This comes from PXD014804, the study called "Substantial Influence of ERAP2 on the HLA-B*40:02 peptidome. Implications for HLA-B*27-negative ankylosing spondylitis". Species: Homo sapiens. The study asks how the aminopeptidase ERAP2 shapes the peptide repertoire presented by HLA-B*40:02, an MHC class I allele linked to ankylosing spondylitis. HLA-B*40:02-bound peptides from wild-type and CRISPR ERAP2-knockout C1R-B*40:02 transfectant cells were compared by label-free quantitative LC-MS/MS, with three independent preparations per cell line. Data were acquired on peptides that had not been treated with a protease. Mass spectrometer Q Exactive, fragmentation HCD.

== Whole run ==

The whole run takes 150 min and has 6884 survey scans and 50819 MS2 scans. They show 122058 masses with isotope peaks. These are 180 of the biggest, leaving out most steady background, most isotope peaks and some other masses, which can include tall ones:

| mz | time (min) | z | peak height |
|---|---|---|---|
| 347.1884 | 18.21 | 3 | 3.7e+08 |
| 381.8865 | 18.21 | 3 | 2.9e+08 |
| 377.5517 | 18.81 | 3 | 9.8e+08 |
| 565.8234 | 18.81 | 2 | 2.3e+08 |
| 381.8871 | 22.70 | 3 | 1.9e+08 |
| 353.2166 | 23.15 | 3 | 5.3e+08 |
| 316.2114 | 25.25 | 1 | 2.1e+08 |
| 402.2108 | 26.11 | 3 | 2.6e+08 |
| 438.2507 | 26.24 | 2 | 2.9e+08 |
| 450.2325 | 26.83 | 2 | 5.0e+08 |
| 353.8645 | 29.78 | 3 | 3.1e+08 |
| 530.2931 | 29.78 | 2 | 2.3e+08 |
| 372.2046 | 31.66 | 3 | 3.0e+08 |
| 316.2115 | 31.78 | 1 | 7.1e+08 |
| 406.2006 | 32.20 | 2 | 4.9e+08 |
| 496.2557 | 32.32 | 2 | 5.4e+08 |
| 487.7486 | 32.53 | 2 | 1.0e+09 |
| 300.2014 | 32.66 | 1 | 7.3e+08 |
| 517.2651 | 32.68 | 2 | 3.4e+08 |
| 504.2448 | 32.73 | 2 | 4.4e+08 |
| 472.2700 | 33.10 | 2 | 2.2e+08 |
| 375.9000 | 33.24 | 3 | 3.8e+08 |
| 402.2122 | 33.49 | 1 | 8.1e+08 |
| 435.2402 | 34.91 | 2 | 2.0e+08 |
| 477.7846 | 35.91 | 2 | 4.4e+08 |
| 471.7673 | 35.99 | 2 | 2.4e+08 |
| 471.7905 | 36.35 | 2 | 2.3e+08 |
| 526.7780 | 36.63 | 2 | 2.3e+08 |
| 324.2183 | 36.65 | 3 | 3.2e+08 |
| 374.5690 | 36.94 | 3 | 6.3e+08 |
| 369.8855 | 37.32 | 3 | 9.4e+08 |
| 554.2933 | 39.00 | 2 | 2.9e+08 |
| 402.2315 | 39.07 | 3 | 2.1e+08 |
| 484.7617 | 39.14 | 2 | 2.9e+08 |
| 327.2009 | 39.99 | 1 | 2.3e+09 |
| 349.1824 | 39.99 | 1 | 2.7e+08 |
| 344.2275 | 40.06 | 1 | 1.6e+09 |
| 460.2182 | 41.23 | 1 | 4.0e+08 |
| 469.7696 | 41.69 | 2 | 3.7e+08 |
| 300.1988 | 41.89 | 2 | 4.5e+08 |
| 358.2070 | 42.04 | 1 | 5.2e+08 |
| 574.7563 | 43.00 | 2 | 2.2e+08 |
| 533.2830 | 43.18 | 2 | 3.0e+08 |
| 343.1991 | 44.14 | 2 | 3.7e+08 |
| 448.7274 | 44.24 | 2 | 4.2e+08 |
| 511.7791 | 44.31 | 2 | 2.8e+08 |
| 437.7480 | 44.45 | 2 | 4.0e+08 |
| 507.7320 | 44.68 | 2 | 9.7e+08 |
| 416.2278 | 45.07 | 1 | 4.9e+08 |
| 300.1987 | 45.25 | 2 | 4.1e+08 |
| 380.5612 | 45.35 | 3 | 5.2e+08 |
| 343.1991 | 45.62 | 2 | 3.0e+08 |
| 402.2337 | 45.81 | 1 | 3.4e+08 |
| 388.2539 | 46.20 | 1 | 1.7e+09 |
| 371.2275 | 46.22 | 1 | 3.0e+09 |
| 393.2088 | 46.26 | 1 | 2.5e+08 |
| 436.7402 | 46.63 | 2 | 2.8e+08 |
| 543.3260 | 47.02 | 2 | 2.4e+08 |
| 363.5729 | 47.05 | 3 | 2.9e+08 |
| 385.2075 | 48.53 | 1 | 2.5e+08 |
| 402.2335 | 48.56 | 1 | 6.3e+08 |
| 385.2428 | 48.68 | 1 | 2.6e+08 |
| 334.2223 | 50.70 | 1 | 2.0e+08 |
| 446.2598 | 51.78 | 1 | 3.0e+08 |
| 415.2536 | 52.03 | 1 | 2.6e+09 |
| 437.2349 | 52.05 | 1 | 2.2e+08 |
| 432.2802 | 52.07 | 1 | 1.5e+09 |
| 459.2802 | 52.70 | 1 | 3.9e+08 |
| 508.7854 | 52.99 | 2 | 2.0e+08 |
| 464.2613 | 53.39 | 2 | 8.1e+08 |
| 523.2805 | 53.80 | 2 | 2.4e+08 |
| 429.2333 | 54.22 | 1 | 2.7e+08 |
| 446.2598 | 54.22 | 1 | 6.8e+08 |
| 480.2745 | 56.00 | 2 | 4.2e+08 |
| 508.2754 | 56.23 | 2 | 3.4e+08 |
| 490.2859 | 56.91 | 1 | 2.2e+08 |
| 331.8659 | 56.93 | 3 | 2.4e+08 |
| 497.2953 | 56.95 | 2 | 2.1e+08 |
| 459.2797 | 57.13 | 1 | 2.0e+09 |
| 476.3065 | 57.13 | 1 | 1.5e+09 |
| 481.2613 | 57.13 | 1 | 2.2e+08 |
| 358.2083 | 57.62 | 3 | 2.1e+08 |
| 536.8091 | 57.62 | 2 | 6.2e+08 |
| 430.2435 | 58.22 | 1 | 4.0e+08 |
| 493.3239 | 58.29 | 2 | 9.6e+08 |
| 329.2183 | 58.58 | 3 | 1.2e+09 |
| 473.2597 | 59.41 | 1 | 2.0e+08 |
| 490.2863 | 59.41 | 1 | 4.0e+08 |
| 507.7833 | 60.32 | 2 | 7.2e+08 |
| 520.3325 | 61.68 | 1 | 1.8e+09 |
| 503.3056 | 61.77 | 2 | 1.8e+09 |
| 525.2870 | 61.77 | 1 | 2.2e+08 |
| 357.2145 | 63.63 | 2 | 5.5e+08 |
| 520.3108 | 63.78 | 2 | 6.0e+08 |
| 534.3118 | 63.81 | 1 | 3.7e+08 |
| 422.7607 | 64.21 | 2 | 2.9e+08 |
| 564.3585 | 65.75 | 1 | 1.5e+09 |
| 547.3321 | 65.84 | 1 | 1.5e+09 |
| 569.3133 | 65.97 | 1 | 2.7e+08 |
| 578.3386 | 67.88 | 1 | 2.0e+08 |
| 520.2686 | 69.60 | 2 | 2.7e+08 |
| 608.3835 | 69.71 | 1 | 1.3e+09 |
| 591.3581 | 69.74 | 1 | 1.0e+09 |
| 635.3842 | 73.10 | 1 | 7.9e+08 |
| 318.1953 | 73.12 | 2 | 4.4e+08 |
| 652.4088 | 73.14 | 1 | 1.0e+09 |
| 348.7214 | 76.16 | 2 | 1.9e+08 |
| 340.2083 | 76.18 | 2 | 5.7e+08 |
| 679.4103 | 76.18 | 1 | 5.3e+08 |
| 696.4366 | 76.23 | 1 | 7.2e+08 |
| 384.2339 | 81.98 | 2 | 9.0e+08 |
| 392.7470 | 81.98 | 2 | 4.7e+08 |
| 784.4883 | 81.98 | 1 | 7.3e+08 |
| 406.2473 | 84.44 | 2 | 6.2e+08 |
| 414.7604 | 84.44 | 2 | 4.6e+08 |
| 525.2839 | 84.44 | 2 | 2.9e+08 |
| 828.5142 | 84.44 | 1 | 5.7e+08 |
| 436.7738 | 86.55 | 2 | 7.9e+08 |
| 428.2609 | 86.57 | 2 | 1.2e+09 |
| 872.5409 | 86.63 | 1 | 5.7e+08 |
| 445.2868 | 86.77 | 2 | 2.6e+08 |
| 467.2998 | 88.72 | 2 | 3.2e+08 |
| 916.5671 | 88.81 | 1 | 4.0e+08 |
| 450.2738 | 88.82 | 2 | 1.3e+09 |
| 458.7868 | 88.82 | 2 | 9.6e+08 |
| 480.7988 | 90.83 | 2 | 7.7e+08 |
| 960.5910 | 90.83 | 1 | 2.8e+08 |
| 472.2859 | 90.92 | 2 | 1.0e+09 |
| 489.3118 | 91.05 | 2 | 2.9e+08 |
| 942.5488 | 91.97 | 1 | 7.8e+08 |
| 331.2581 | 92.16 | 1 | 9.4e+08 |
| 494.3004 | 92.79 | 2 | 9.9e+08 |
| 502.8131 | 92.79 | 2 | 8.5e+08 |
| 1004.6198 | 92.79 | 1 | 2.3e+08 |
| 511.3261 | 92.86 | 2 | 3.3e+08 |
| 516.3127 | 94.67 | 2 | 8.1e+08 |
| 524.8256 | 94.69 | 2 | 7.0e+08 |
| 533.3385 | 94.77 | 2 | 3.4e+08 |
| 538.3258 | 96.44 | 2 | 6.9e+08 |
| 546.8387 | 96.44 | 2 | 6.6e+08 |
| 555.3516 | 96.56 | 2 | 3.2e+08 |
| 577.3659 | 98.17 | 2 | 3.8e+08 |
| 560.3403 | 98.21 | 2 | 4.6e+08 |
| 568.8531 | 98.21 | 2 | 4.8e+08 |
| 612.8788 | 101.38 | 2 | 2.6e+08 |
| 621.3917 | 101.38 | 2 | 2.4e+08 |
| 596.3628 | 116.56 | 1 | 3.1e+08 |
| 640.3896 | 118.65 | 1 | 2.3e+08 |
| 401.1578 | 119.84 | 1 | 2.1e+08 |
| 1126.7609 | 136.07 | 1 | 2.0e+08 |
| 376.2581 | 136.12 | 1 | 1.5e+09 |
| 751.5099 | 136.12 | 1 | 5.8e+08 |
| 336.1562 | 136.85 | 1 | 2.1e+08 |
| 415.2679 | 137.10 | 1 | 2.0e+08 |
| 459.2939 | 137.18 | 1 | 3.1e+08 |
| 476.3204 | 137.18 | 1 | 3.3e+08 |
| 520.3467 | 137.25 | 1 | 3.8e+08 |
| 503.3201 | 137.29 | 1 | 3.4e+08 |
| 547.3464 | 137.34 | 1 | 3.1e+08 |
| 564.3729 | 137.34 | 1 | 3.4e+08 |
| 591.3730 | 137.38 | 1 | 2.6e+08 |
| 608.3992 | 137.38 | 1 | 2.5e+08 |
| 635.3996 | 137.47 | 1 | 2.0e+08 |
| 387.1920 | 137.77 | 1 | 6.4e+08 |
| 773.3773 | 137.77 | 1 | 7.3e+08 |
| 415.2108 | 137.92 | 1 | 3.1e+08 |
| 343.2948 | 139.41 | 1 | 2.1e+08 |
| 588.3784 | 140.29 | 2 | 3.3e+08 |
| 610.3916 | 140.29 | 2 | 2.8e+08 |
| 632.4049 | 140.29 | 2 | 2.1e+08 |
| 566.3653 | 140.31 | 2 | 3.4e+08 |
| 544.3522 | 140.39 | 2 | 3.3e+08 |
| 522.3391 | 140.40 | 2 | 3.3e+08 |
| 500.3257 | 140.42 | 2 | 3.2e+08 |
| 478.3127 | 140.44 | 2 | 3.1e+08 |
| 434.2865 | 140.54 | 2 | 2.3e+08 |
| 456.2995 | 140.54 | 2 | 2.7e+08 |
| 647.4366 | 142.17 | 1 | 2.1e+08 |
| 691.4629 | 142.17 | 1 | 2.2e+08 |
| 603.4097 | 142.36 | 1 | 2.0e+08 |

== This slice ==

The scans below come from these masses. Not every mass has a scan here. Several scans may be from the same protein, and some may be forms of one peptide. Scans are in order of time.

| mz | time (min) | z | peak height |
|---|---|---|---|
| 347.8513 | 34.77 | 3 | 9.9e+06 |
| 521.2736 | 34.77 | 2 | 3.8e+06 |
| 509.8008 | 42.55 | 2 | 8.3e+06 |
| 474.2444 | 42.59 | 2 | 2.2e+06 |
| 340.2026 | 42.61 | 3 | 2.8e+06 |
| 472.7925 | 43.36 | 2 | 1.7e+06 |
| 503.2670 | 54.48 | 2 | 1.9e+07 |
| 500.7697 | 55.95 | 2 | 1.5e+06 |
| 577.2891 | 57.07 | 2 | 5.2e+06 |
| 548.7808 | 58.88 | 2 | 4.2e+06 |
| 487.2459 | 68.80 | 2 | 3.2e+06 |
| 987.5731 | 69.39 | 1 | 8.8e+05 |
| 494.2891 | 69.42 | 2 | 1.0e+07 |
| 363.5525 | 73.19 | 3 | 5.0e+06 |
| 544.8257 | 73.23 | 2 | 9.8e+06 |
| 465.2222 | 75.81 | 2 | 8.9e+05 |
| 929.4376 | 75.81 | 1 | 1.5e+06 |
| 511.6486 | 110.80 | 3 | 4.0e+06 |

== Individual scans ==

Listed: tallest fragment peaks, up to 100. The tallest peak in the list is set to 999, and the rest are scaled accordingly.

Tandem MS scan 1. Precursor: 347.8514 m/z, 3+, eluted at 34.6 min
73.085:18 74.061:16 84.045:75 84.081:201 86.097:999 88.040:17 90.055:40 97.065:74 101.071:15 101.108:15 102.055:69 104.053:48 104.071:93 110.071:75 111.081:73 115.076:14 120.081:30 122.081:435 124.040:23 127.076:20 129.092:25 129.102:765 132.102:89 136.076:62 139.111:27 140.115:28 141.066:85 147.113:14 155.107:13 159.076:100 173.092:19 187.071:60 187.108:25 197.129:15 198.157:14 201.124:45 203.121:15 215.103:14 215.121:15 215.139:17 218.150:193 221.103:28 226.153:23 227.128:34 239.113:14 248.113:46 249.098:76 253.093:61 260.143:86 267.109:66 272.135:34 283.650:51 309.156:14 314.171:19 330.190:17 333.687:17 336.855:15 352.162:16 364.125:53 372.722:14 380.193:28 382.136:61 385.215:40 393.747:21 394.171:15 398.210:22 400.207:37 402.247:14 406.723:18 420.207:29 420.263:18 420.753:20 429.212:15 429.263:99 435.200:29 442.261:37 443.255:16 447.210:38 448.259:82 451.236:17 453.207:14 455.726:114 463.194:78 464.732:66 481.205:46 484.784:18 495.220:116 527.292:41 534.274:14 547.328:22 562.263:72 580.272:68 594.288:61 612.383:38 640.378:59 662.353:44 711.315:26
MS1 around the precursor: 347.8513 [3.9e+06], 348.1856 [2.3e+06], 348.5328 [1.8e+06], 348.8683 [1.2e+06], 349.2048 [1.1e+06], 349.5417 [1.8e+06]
Candidate sequences:
* IEHDVVMKA 99%
Protein: Leydig cell tumor 10 kDa protein homolog (C19orf53, Q9UNZ5)
Matched peaks: [(84.05, "imm. E-H2O"), (84.08, "imm. K-NH3"), (86.10, "imm. L/I"), (88.04, "imm. D"), (90.06, "y1"), (101.11, "imm. K"), (102.06, "imm. E"), (104.05, "imm. M"), (110.07, "imm. H"), (201.12, "y2-NH3"), (215.14, "a2"), (218.15, "y2"), (248.11, "b4++"), (314.17, "internal-DVV"), (352.16, "internal-HDV"), (364.13, "internal-EHD-H2O"), (380.19, "b3"), (382.14, "internal-EHD"), (400.21, "y7++"), (448.26, "y4"), (455.73, "y8-H2O++"), (464.73, "y8++"), (481.21, "internal-EHDV"), (495.22, "b4"), (547.33, "y5"), (594.29, "b5"), (662.35, "y6")]

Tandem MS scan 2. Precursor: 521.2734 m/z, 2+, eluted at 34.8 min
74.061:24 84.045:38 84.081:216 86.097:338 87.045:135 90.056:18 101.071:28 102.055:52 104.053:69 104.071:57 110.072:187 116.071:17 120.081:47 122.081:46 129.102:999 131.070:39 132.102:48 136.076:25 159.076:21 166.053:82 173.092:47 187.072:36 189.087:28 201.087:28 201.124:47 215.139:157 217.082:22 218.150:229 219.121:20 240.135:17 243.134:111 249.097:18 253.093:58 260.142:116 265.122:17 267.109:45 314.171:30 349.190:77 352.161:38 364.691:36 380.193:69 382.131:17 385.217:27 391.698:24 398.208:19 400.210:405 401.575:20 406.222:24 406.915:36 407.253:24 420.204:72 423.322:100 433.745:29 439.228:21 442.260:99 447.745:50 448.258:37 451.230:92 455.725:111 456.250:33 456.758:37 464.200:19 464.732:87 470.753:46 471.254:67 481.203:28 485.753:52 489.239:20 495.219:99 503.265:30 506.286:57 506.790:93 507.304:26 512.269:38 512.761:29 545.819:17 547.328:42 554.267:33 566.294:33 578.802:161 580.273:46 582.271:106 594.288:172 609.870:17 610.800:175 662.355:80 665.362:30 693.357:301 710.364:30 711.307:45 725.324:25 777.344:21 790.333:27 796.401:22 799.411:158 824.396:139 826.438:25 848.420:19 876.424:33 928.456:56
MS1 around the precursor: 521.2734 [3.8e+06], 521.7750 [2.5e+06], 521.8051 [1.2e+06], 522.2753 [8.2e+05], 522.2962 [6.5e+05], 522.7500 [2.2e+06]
Same neutral mass as scan 1, in a different charge state and at about the same time. Shared peaks include scan 1's b5, y1, y2, y4, y5, y6, y7++ and y8++.
Candidate sequences:
* IEHDVVMKA 99%
Protein: Leydig cell tumor 10 kDa protein homolog (C19orf53, Q9UNZ5)
Matched peaks: [(84.05, "imm. E-H2O"), (84.08, "imm. K-NH3"), (86.10, "imm. L/I"), (90.06, "y1"), (102.06, "imm. E"), (104.05, "imm. M"), (110.07, "imm. H"), (201.12, "y2-NH3"), (215.14, "a2"), (218.15, "y2"), (243.13, "b2"), (249.10, "internal-EH-H2O"), (253.09, "internal-HD"), (260.14, "internal-MK"), (267.11, "internal-EH"), (314.17, "internal-DVV"), (349.19, "y3"), (352.16, "internal-HDV"), (380.19, "b3"), (391.70, "y7-NH3++"), (400.21, "y7++"), (448.26, "y4"), (451.23, "internal-HDVV"), (455.73, "y8-H2O++"), (464.73, "y8++"), (481.20, "internal-EHDV"), (495.22, "b4"), (512.27, "precursor-H2O++"), (512.76, "precursor-NH3++"), (547.33, "y5"), (566.29, "a5"), (594.29, "b5"), (662.36, "y6"), (665.36, "a6"), (693.36, "b6"), (796.40, "a7"), (799.41, "y7"), (824.40, "b7"), (928.46, "y8")]

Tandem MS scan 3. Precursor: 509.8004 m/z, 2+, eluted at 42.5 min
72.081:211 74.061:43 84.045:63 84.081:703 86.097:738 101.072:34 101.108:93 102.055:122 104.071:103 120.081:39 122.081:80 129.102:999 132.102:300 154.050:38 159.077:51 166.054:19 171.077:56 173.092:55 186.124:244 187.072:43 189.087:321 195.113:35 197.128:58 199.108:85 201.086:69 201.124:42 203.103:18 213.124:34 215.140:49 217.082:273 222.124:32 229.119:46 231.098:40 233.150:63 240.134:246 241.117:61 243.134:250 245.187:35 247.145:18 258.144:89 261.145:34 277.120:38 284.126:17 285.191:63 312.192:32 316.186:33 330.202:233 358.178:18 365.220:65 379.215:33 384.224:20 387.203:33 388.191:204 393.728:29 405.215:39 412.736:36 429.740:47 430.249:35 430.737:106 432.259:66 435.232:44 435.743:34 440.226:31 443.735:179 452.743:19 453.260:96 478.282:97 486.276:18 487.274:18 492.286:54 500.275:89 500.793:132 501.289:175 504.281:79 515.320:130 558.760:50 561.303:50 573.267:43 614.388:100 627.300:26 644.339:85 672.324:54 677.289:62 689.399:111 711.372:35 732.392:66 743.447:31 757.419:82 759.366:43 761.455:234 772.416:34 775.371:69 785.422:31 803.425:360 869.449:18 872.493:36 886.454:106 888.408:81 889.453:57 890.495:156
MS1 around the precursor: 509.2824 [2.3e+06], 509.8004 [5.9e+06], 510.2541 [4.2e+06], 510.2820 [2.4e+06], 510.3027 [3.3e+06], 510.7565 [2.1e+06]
Candidate sequences:
* KEFVGKPTI 99%
Protein: Histone-lysine N-methyltransferase SETD5 (SETD5, Q9C0A6)
Matched peaks: [(72.08, "imm. V"), (74.06, "imm. T"), (84.05, "imm. E-H2O"), (84.08, "imm. K-NH3"), (86.10, "imm. L/I"), (101.11, "a1"), (102.06, "imm. E"), (120.08, "imm. F"), (132.10, "y1"), (215.14, "y2-H2O"), (233.15, "y2"), (240.13, "b2-H2O"), (241.12, "b2-NH3"), (258.14, "b2"), (285.19, "internal-VGK"), (312.19, "y3-H2O"), (330.20, "y3"), (384.22, "internal-GKPT"), (387.20, "b3-H2O"), (388.19, "b3-NH3"), (393.73, "b7++"), (405.22, "b3"), (432.26, "internal-FVGK"), (435.74, "b8-NH3++"), (486.28, "b4-H2O"), (500.79, "precursor-H2O++"), (501.29, "precursor-NH3++"), (504.28, "b4"), (515.32, "y5"), (561.30, "b5"), (614.39, "y6"), (689.40, "b6"), (743.45, "y7-H2O"), (761.46, "y7"), (872.49, "y8-H2O"), (890.50, "y8")]
Looks chimeric with: SEAERVSEL (2+), giving b2 217.08, y2 261.15, b5 573.27, y6 732.39, b7 759.37, y7 803.43, b8 888.41

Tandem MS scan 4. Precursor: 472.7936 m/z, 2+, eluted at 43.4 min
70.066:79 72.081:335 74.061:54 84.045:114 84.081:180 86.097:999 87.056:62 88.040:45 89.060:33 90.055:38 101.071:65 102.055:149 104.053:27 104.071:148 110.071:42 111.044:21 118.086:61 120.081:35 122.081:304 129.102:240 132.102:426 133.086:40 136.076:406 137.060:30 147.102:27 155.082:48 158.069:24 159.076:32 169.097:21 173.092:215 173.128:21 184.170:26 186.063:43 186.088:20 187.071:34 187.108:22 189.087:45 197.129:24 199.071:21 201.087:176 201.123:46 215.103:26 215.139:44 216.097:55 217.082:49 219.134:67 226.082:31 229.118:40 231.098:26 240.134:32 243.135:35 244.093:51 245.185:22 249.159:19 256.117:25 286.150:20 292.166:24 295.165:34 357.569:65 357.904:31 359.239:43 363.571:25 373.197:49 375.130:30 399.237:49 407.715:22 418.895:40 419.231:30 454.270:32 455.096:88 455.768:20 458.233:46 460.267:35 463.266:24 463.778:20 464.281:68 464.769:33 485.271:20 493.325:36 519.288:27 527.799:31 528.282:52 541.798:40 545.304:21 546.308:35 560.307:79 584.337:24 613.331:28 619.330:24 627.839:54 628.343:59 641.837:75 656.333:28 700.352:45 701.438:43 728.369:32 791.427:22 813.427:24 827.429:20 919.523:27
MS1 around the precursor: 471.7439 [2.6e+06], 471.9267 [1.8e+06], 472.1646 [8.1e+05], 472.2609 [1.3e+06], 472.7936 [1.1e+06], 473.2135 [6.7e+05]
Candidate sequences:
* KEKLINSL 30%
Protein: Golgin subfamily A member 5 (GOLGA5, Q8TBA6), if the peptide is right
Matched peaks: [(84.05, "imm. E-H2O"), (84.08, "imm. K-NH3"), (86.10, "imm. L/I"), (87.06, "imm. N"), (102.06, "imm. E"), (132.10, "y1"), (201.12, "y2-H2O"), (219.13, "y2"), (240.13, "b2-H2O"), (463.78, "precursor-H2O++"), (464.28, "precursor-NH3++")]

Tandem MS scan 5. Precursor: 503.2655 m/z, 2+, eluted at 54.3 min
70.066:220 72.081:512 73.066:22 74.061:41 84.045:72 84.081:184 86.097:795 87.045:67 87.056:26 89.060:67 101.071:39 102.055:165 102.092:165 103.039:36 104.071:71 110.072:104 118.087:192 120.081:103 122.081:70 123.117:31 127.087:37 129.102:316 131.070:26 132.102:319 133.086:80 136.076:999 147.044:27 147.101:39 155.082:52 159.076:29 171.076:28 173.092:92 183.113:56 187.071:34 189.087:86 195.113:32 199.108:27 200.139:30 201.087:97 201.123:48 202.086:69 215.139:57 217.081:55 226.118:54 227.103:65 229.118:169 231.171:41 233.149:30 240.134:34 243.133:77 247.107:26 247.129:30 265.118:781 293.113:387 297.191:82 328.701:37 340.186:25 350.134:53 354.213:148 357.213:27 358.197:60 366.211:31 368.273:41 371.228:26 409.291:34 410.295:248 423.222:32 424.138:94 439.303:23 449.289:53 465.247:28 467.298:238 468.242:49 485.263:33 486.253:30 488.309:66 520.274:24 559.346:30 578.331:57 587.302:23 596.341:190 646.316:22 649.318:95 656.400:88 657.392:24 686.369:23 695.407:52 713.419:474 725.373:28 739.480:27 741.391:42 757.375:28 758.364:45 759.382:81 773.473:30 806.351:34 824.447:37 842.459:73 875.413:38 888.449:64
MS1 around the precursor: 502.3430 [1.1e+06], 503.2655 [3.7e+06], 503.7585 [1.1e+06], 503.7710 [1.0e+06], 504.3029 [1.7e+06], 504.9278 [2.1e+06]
Candidate sequences:
* YEGPAKIEV 99%
Protein: Nuclear factor NF-kappa-B p100 subunit (NFKB2, Q00653)
Matched peaks: [(70.07, "imm. P"), (72.08, "imm. V"), (84.05, "imm. E-H2O"), (84.08, "imm. K-NH3"), (86.10, "imm. L/I"), (102.06, "imm. E"), (118.09, "y1"), (127.09, "internal-GP-CO"), (136.08, "imm. Y"), (155.08, "internal-GP"), (159.08, "internal-EG-CO"), (187.07, "internal-EG"), (200.14, "internal-AK"), (215.14, "internal-IE-CO"), (226.12, "internal-GPA"), (229.12, "y2-H2O"), (243.13, "internal-IE"), (247.13, "y2"), (265.12, "a2"), (293.11, "b2"), (297.19, "internal-PAK"), (328.70, "y6++"), (350.13, "b3"), (354.21, "internal-GPAK"), (357.21, "y7++"), (371.23, "internal-KIE"), (488.31, "y4"), (559.35, "y5"), (646.32, "b6"), (656.40, "y6"), (695.41, "y7-H2O"), (713.42, "y7"), (741.39, "b7-H2O"), (824.45, "y8-H2O"), (842.46, "y8"), (888.45, "b8")]
Looks chimeric with: KEYVEPEL (2+), giving y1 132.10, y3 358.20, b4 520.27, b5 649.32, b7 875.41

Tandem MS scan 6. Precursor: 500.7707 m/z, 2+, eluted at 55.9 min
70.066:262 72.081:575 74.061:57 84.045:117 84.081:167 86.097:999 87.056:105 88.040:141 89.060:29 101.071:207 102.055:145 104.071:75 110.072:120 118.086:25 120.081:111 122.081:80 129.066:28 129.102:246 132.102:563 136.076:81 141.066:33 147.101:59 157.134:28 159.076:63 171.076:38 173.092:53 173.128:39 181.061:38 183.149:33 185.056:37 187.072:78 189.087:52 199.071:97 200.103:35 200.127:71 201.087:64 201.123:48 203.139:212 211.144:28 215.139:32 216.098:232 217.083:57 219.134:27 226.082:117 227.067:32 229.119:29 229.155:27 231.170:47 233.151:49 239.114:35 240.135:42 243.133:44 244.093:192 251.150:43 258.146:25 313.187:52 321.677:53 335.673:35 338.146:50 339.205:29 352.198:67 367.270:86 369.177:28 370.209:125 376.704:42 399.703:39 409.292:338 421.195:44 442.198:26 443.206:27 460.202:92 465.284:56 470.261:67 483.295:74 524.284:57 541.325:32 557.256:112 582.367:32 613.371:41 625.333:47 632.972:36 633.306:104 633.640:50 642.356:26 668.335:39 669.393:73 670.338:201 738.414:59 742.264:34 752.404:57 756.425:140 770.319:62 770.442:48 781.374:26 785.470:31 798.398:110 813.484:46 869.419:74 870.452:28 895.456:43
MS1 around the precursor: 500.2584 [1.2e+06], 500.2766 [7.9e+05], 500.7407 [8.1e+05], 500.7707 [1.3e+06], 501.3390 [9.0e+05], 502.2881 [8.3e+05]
Candidate sequences:
* KESDPIQAL 99%
Protein: Zinc finger and SCAN domain-containing protein 5A (ZSCAN5A, Q9BUG6) (or a close relative)
Matched peaks: [(70.07, "imm. P"), (84.05, "imm. E-H2O"), (84.08, "imm. K-NH3"), (86.10, "imm. L/I"), (88.04, "imm. D"), (101.07, "imm. Q"), (102.06, "imm. E"), (132.10, "y1"), (203.14, "y2"), (240.14, "b2-H2O"), (258.15, "b2"), (313.19, "y3-H2O"), (335.67, "b6++"), (339.21, "internal-PIQ"), (399.70, "b7++"), (442.20, "b4-H2O"), (460.20, "b4"), (557.26, "b5"), (670.34, "b6"), (781.37, "b7-NH3"), (798.40, "b7")]

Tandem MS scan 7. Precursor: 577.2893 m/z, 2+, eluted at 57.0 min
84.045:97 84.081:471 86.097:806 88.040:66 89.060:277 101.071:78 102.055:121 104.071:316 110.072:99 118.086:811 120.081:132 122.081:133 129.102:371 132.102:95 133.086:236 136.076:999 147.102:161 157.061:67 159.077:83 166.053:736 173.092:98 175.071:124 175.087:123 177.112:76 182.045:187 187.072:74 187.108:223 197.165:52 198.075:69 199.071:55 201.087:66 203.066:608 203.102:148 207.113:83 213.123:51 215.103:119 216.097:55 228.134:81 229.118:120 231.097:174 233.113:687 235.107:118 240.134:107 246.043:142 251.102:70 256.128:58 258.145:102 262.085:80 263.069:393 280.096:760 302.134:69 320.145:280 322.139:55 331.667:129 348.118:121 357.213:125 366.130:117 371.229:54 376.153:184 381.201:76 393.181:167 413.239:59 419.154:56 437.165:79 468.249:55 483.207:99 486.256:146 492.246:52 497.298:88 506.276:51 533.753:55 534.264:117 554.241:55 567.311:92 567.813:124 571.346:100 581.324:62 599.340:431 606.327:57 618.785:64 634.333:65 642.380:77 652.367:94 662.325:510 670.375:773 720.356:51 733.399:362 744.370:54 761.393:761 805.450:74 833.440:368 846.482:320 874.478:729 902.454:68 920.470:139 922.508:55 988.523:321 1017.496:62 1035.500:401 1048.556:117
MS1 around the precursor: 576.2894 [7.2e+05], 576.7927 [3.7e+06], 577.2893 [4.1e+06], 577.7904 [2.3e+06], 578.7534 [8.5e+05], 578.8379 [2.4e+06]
Candidate sequences:
* RETFQVLNM(+15.99) 99%
Protein: Transcription elongation factor SPT5 (SUPT5H, O00267)
Matched peaks: [(84.05, "imm. E-H2O"), (86.10, "imm. L/I"), (101.07, "imm. Q"), (102.06, "imm. E"), (120.08, "imm. F"), (166.05, "y1"), (216.10, "y2-CH4SO"), (262.09, "y2-H2O"), (263.07, "y2-NH3"), (280.10, "y2"), (331.67, "b5++"), (376.15, "y3-NH3"), (381.20, "b6++"), (393.18, "y3"), (486.26, "b8-NH3++"), (492.25, "y4"), (534.26, "b4"), (634.33, "a5"), (662.33, "b5"), (733.40, "a6"), (744.37, "b6-NH3"), (761.39, "b6"), (846.48, "a7"), (874.48, "b7"), (988.52, "b8")]

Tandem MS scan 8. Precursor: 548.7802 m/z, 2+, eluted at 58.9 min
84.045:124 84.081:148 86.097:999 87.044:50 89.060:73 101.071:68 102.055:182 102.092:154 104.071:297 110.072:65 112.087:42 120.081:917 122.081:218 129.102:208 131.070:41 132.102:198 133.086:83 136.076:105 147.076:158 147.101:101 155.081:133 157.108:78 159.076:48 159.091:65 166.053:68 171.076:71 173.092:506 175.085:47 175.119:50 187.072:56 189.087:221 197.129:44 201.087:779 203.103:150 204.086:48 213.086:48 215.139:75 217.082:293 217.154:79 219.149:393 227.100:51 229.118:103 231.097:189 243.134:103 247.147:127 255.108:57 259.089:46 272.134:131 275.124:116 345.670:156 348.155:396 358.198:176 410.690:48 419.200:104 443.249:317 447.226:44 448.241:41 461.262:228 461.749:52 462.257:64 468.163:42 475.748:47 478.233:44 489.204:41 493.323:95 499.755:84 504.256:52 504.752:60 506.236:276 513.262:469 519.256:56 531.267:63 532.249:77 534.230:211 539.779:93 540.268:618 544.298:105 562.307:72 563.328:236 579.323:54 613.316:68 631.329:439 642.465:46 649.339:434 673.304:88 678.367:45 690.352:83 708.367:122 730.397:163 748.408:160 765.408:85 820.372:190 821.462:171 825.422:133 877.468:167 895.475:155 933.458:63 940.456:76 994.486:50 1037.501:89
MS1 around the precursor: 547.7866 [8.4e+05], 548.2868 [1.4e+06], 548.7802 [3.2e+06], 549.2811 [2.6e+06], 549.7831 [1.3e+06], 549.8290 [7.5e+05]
Candidate sequences:
* RDFDRFIGA 99%
Protein: Ribonuclease H2 subunit C (RNASEH2C, Q8TDP1)
Matched peaks: [(86.10, "imm. L/I"), (112.09, "imm. R-NH3"), (120.08, "imm. F"), (147.08, "y2"), (255.11, "b2-NH3"), (272.13, "b2"), (345.67, "b5++"), (410.69, "b6-NH3++"), (419.20, "b3"), (475.75, "b7++"), (504.26, "b8++"), (506.24, "a4"), (534.23, "b4"), (539.78, "precursor-H2O++"), (540.27, "precursor-NH3++"), (563.33, "y5"), (673.30, "b5-NH3"), (820.37, "b6-NH3"), (825.42, "y7"), (933.46, "b7-NH3"), (940.46, "y8")]

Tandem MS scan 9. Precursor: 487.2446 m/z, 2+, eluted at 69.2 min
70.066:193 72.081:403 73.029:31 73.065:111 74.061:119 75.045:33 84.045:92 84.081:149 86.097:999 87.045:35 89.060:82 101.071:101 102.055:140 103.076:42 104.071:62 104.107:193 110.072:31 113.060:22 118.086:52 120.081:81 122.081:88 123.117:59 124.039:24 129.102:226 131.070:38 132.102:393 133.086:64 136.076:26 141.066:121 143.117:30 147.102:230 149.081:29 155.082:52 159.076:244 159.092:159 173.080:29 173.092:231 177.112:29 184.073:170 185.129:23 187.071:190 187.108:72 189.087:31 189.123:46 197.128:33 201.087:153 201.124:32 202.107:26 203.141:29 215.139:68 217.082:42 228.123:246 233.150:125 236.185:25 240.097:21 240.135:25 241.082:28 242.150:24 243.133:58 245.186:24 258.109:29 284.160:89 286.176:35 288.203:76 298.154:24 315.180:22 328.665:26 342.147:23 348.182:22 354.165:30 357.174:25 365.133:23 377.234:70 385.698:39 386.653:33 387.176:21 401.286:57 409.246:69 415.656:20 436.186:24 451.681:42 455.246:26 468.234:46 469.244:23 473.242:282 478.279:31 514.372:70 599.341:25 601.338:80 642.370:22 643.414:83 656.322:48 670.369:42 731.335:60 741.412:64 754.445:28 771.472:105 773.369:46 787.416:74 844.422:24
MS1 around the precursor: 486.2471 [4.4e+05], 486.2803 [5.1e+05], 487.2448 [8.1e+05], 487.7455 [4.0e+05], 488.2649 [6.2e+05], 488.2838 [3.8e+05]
Candidate sequences:
* GEWKPPM(+15.99)I 98%
Protein: Calmegin (CLGN, O14967)
Matched peaks: [(70.07, "imm. P"), (84.05, "imm. E-H2O"), (84.08, "imm. K-NH3"), (86.10, "imm. L/I"), (102.06, "imm. E"), (132.10, "y1"), (159.08, "a2"), (159.09, "imm. W"), (187.07, "b2"), (215.14, "y2-CH4SO"), (342.15, "internal-PPM(+15.99)"), (348.18, "b6++"), (385.70, "y6-NH3++"), (409.25, "y4-CH4SO"), (455.25, "precursor-CH4SO++"), (473.24, "y4"), (601.34, "y5"), (787.42, "y6")]

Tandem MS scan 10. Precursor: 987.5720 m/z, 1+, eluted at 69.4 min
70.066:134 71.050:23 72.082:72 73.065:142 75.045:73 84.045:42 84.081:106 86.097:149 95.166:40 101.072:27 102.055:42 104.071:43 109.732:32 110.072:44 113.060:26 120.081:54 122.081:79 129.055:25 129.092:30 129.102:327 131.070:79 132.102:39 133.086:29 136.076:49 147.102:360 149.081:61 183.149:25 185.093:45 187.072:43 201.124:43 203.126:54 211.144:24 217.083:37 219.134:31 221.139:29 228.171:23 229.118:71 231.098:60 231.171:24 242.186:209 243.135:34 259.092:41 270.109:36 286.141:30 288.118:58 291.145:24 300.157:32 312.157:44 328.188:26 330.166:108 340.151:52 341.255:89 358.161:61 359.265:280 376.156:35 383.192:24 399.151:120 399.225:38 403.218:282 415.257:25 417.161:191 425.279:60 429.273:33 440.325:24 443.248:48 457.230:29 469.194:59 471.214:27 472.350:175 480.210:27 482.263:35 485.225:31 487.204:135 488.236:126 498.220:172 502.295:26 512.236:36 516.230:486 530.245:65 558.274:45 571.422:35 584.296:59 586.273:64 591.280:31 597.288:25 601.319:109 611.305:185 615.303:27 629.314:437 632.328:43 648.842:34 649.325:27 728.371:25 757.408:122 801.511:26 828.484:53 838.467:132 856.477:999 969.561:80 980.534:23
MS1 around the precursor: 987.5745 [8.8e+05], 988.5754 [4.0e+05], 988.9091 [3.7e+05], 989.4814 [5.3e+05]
Candidate sequences:
* GETEVLKVI 99%
Protein: Ribosome biogenesis protein NSA2 homolog (NSA2, O95478)
Matched peaks: [(72.08, "imm. V"), (84.05, "imm. E-H2O"), (84.08, "imm. K-NH3"), (86.10, "imm. L/I"), (102.06, "imm. E"), (132.10, "y1"), (187.07, "b2"), (201.12, "internal-EV-CO"), (228.17, "internal-KV"), (229.12, "internal-EV"), (231.10, "internal-ET"), (231.17, "y2"), (242.19, "internal-LK"), (288.12, "b3"), (312.16, "internal-TEV-H2O"), (330.17, "internal-TEV"), (341.26, "y3-H2O"), (359.27, "y3"), (399.15, "b4-H2O"), (417.16, "b4"), (440.33, "internal-VLKV"), (443.25, "internal-TEVL"), (472.35, "y4"), (488.24, "a5"), (498.22, "b5-H2O"), (516.23, "b5"), (571.42, "y5"), (601.32, "a6"), (611.31, "b6-H2O"), (629.31, "b6"), (757.41, "b7"), (801.51, "y7"), (828.48, "a8"), (838.47, "b8-H2O"), (856.48, "b8"), (969.56, "precursor-H2O")]

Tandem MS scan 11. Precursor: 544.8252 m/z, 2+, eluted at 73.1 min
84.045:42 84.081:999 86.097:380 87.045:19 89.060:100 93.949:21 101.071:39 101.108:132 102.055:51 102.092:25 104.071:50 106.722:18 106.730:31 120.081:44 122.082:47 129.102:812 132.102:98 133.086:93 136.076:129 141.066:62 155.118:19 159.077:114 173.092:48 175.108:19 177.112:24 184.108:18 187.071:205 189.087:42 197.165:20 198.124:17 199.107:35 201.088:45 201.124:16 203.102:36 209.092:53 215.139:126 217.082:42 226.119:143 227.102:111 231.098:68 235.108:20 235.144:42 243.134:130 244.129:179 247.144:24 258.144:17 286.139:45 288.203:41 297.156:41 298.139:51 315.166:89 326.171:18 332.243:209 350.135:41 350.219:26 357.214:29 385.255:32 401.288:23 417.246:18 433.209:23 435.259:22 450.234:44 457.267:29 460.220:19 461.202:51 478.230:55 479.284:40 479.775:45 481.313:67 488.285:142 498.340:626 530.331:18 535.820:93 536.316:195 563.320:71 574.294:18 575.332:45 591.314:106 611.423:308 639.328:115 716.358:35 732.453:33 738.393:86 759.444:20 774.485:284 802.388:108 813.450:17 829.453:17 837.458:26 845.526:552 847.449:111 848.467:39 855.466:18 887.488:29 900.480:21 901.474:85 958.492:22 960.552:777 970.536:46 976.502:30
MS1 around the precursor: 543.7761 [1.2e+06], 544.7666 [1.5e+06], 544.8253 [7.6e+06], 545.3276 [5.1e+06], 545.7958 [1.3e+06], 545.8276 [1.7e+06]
Candidate sequences:
* KDAYLPLRL 99%
Protein: DNA polymerase delta catalytic subunit (POLD1, P28340)
Matched peaks: [(84.08, "imm. K-NH3"), (86.10, "imm. L/I"), (101.11, "a1"), (132.10, "y1"), (136.08, "imm. Y"), (159.08, "internal-DA-CO"), (187.07, "internal-DA"), (226.12, "b2-H2O"), (227.10, "b2-NH3"), (235.11, "internal-AY"), (244.13, "b2"), (288.20, "y2"), (297.16, "b3-H2O"), (298.14, "b3-NH3"), (315.17, "b3"), (350.14, "internal-DAY"), (401.29, "y3"), (450.23, "a4"), (460.22, "b4-H2O"), (461.20, "b4-NH3"), (478.23, "b4"), (479.28, "b8++"), (481.31, "y4-NH3"), (498.34, "y4"), (535.82, "precursor-H2O++"), (536.32, "precursor-NH3++"), (563.32, "a5"), (591.31, "b5"), (611.42, "y5"), (774.49, "y6"), (845.53, "y7"), (960.55, "y8")]

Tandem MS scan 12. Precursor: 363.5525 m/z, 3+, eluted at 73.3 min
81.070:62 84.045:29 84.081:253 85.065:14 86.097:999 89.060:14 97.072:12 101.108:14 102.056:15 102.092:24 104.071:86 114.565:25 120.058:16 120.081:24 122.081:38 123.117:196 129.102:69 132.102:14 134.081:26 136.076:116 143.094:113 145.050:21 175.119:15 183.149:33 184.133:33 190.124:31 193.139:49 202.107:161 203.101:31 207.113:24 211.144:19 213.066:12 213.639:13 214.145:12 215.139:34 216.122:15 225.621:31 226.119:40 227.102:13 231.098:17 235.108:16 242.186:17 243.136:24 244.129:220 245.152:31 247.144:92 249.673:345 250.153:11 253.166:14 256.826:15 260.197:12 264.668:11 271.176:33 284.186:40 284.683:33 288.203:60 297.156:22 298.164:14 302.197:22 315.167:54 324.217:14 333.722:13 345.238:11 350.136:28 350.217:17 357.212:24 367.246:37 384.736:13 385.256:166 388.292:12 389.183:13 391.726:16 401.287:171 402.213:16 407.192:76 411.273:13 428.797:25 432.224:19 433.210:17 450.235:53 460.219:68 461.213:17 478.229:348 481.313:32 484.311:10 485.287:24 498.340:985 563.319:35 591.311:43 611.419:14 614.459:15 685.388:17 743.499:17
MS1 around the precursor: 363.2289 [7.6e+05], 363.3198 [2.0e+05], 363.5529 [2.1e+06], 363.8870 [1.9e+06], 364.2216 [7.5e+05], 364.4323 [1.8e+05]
The same neutral mass as scan 11, at another charge and at about the same time. Recurring here: scan 11's b3, b4, b5, y1, y2, y3, y4 and y5.
Candidate sequences:
* KDAYLPLRL 99%
Protein: DNA polymerase delta catalytic subunit (POLD1, P28340)
Matched peaks: [(84.08, "imm. K-NH3"), (86.10, "imm. L/I"), (101.11, "a1"), (132.10, "y1"), (136.08, "imm. Y"), (183.15, "internal-LP-CO"), (207.11, "internal-AY-CO"), (211.14, "internal-LP"), (226.12, "b2-H2O"), (227.10, "b2-NH3"), (235.11, "internal-AY"), (244.13, "b2"), (249.67, "y4++"), (271.18, "y2-NH3"), (288.20, "y2"), (297.16, "b3-H2O"), (315.17, "b3"), (350.14, "internal-DAY"), (367.25, "internal-PLR"), (401.29, "y3"), (450.24, "a4"), (460.22, "b4-H2O"), (478.23, "b4"), (481.31, "y4-NH3"), (498.34, "y4"), (563.32, "a5"), (591.31, "b5"), (611.42, "y5")]

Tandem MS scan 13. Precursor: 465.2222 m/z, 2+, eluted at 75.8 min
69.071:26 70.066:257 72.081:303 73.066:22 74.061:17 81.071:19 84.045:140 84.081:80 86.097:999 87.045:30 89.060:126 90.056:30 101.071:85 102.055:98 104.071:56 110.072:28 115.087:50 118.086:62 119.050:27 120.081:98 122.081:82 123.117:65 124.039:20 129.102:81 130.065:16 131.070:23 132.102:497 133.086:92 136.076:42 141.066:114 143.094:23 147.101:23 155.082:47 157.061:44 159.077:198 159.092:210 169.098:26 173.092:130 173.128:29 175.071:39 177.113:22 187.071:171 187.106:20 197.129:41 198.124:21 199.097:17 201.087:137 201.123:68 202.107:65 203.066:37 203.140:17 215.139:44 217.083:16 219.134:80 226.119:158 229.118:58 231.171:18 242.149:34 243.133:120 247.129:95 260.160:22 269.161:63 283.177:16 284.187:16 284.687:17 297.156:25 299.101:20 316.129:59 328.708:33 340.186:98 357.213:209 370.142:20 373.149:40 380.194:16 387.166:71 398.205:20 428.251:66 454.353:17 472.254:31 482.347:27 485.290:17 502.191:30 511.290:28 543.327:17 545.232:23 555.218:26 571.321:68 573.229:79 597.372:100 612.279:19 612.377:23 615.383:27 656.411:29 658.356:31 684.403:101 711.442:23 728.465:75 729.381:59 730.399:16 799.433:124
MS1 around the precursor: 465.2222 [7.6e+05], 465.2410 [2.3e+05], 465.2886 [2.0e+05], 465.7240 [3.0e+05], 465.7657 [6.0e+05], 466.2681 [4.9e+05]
Candidate sequences:
* GEWEAPQI 99%
Protein: Calmegin (CLGN, O14967) (or a close relative)
Matched peaks: [(70.07, "imm. P"), (84.05, "imm. E-H2O"), (86.10, "imm. L/I"), (101.07, "imm. Q"), (102.06, "imm. E"), (132.10, "y1"), (159.08, "a2"), (159.09, "imm. W"), (169.10, "internal-AP"), (173.09, "internal-EA-CO"), (187.07, "b2"), (198.12, "internal-PQ-CO"), (201.09, "internal-EA"), (226.12, "internal-PQ"), (242.15, "y2-H2O"), (243.13, "y2-NH3"), (260.16, "y2"), (297.16, "internal-APQ"), (316.13, "internal-EW"), (340.19, "y3-NH3"), (357.21, "y3"), (373.15, "b3"), (387.17, "internal-WEA"), (428.25, "y4"), (502.19, "b4"), (545.23, "a5"), (555.22, "b5-H2O"), (573.23, "b5")]

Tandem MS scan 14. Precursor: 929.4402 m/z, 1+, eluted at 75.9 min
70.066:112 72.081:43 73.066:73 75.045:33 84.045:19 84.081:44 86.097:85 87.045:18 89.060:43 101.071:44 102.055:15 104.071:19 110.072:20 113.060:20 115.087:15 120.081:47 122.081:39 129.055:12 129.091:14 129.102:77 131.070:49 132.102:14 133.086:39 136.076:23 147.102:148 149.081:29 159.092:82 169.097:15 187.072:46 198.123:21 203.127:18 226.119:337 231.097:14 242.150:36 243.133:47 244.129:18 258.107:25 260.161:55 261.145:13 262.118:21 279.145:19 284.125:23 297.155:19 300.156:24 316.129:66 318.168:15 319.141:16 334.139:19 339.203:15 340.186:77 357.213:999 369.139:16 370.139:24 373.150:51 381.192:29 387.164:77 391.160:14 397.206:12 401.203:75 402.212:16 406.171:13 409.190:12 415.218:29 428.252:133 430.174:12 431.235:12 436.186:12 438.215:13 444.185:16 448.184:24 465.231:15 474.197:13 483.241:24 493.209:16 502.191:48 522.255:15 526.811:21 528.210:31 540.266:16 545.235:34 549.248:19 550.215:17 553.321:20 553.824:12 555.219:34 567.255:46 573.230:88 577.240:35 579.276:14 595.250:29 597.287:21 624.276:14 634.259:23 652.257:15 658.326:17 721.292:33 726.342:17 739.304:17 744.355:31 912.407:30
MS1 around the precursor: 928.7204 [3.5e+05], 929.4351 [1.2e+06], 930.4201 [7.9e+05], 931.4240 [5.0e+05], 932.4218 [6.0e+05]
Same neutral mass as scan 13, in a different charge state and at about the same time. Recurring here: that scan's b2, b3, b4, b5, y1, y2, y3 and y4.
Candidate sequences:
* GEWEAPQI 99%
Protein: Calmegin (CLGN, O14967) (or a close relative)
Matched peaks: [(70.07, "imm. P"), (84.05, "imm. E-H2O"), (86.10, "imm. L/I"), (101.07, "imm. Q"), (102.06, "imm. E"), (132.10, "y1"), (159.09, "imm. W"), (169.10, "internal-AP"), (187.07, "b2"), (198.12, "internal-PQ-CO"), (226.12, "internal-PQ"), (242.15, "y2-H2O"), (260.16, "y2"), (297.16, "internal-APQ"), (316.13, "internal-EW"), (339.20, "y3-H2O"), (357.21, "y3"), (373.15, "b3"), (387.16, "internal-WEA"), (428.25, "y4"), (474.20, "a4"), (502.19, "b4"), (540.27, "y5-NH3"), (545.24, "a5"), (555.22, "b5-H2O"), (573.23, "b5"), (726.34, "y6-NH3"), (912.41, "precursor-NH3")]

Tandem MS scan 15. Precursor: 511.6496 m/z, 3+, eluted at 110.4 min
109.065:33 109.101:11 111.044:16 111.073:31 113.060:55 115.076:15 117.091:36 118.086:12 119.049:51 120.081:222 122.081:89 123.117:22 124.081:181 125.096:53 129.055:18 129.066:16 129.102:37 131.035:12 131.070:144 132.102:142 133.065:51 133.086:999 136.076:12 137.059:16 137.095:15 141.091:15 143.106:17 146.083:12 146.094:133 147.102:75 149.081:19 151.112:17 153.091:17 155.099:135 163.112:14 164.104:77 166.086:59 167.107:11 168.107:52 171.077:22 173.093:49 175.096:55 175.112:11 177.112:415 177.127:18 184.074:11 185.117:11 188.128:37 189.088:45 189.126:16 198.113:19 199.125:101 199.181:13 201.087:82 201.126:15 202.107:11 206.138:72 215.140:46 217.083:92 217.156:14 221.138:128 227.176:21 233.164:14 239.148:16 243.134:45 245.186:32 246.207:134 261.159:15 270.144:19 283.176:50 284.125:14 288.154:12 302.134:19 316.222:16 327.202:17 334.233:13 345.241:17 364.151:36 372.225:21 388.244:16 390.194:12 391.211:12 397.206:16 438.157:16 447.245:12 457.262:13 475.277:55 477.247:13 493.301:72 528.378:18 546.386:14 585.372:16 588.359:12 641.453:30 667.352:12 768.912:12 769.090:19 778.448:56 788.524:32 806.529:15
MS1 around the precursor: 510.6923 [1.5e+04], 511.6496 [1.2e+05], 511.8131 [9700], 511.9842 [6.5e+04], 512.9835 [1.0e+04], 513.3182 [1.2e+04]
Candidate sequences: no reliable match

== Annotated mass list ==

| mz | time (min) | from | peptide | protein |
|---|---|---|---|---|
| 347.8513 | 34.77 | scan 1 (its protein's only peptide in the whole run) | IEHDVVMKA | C19orf53 (rests on one peptide) |
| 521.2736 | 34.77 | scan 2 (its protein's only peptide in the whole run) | IEHDVVMKA | C19orf53 (rests on one peptide) |
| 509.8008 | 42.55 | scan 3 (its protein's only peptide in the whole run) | KEFVGKPTI | SETD5 (rests on one peptide) |
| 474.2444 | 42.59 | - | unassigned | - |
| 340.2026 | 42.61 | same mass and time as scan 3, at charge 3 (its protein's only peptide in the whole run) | KEFVGKPTI | SETD5 (rests on one peptide) |
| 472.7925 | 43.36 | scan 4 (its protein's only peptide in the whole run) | KEKLINSL (only a guess) | GOLGA5, if the peptide is right (rests on one peptide) |
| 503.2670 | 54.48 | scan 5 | YEGPAKIEV | NFKB2 |
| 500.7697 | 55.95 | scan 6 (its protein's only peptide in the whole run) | KESDPIQAL | ZSCAN5A (or a close relative) (rests on one peptide) |
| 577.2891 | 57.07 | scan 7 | RETFQVLNM(+15.99) | SUPT5H |
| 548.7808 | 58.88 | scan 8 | RDFDRFIGA | RNASEH2C |
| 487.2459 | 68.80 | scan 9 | GEWKPPM(+15.99)I | CLGN |
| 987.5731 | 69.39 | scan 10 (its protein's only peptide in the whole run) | GETEVLKVI | NSA2 (rests on one peptide) |
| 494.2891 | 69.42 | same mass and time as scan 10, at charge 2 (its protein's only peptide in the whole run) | GETEVLKVI | NSA2 (rests on one peptide) |
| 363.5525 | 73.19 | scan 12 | KDAYLPLRL | POLD1 |
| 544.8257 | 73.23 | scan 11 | KDAYLPLRL | POLD1 |
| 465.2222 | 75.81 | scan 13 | GEWEAPQI | CLGN (or a close relative) |
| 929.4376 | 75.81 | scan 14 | GEWEAPQI | CLGN (or a close relative) |
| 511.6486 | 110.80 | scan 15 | unassigned | - |

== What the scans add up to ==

- Scans 9, 13 and 14: 2 peptides of Calmegin (CLGN, O14967). These scans cover residues 339-346 and 356-363 of its 610 residues. 1 of the peptides could also come from a close relative.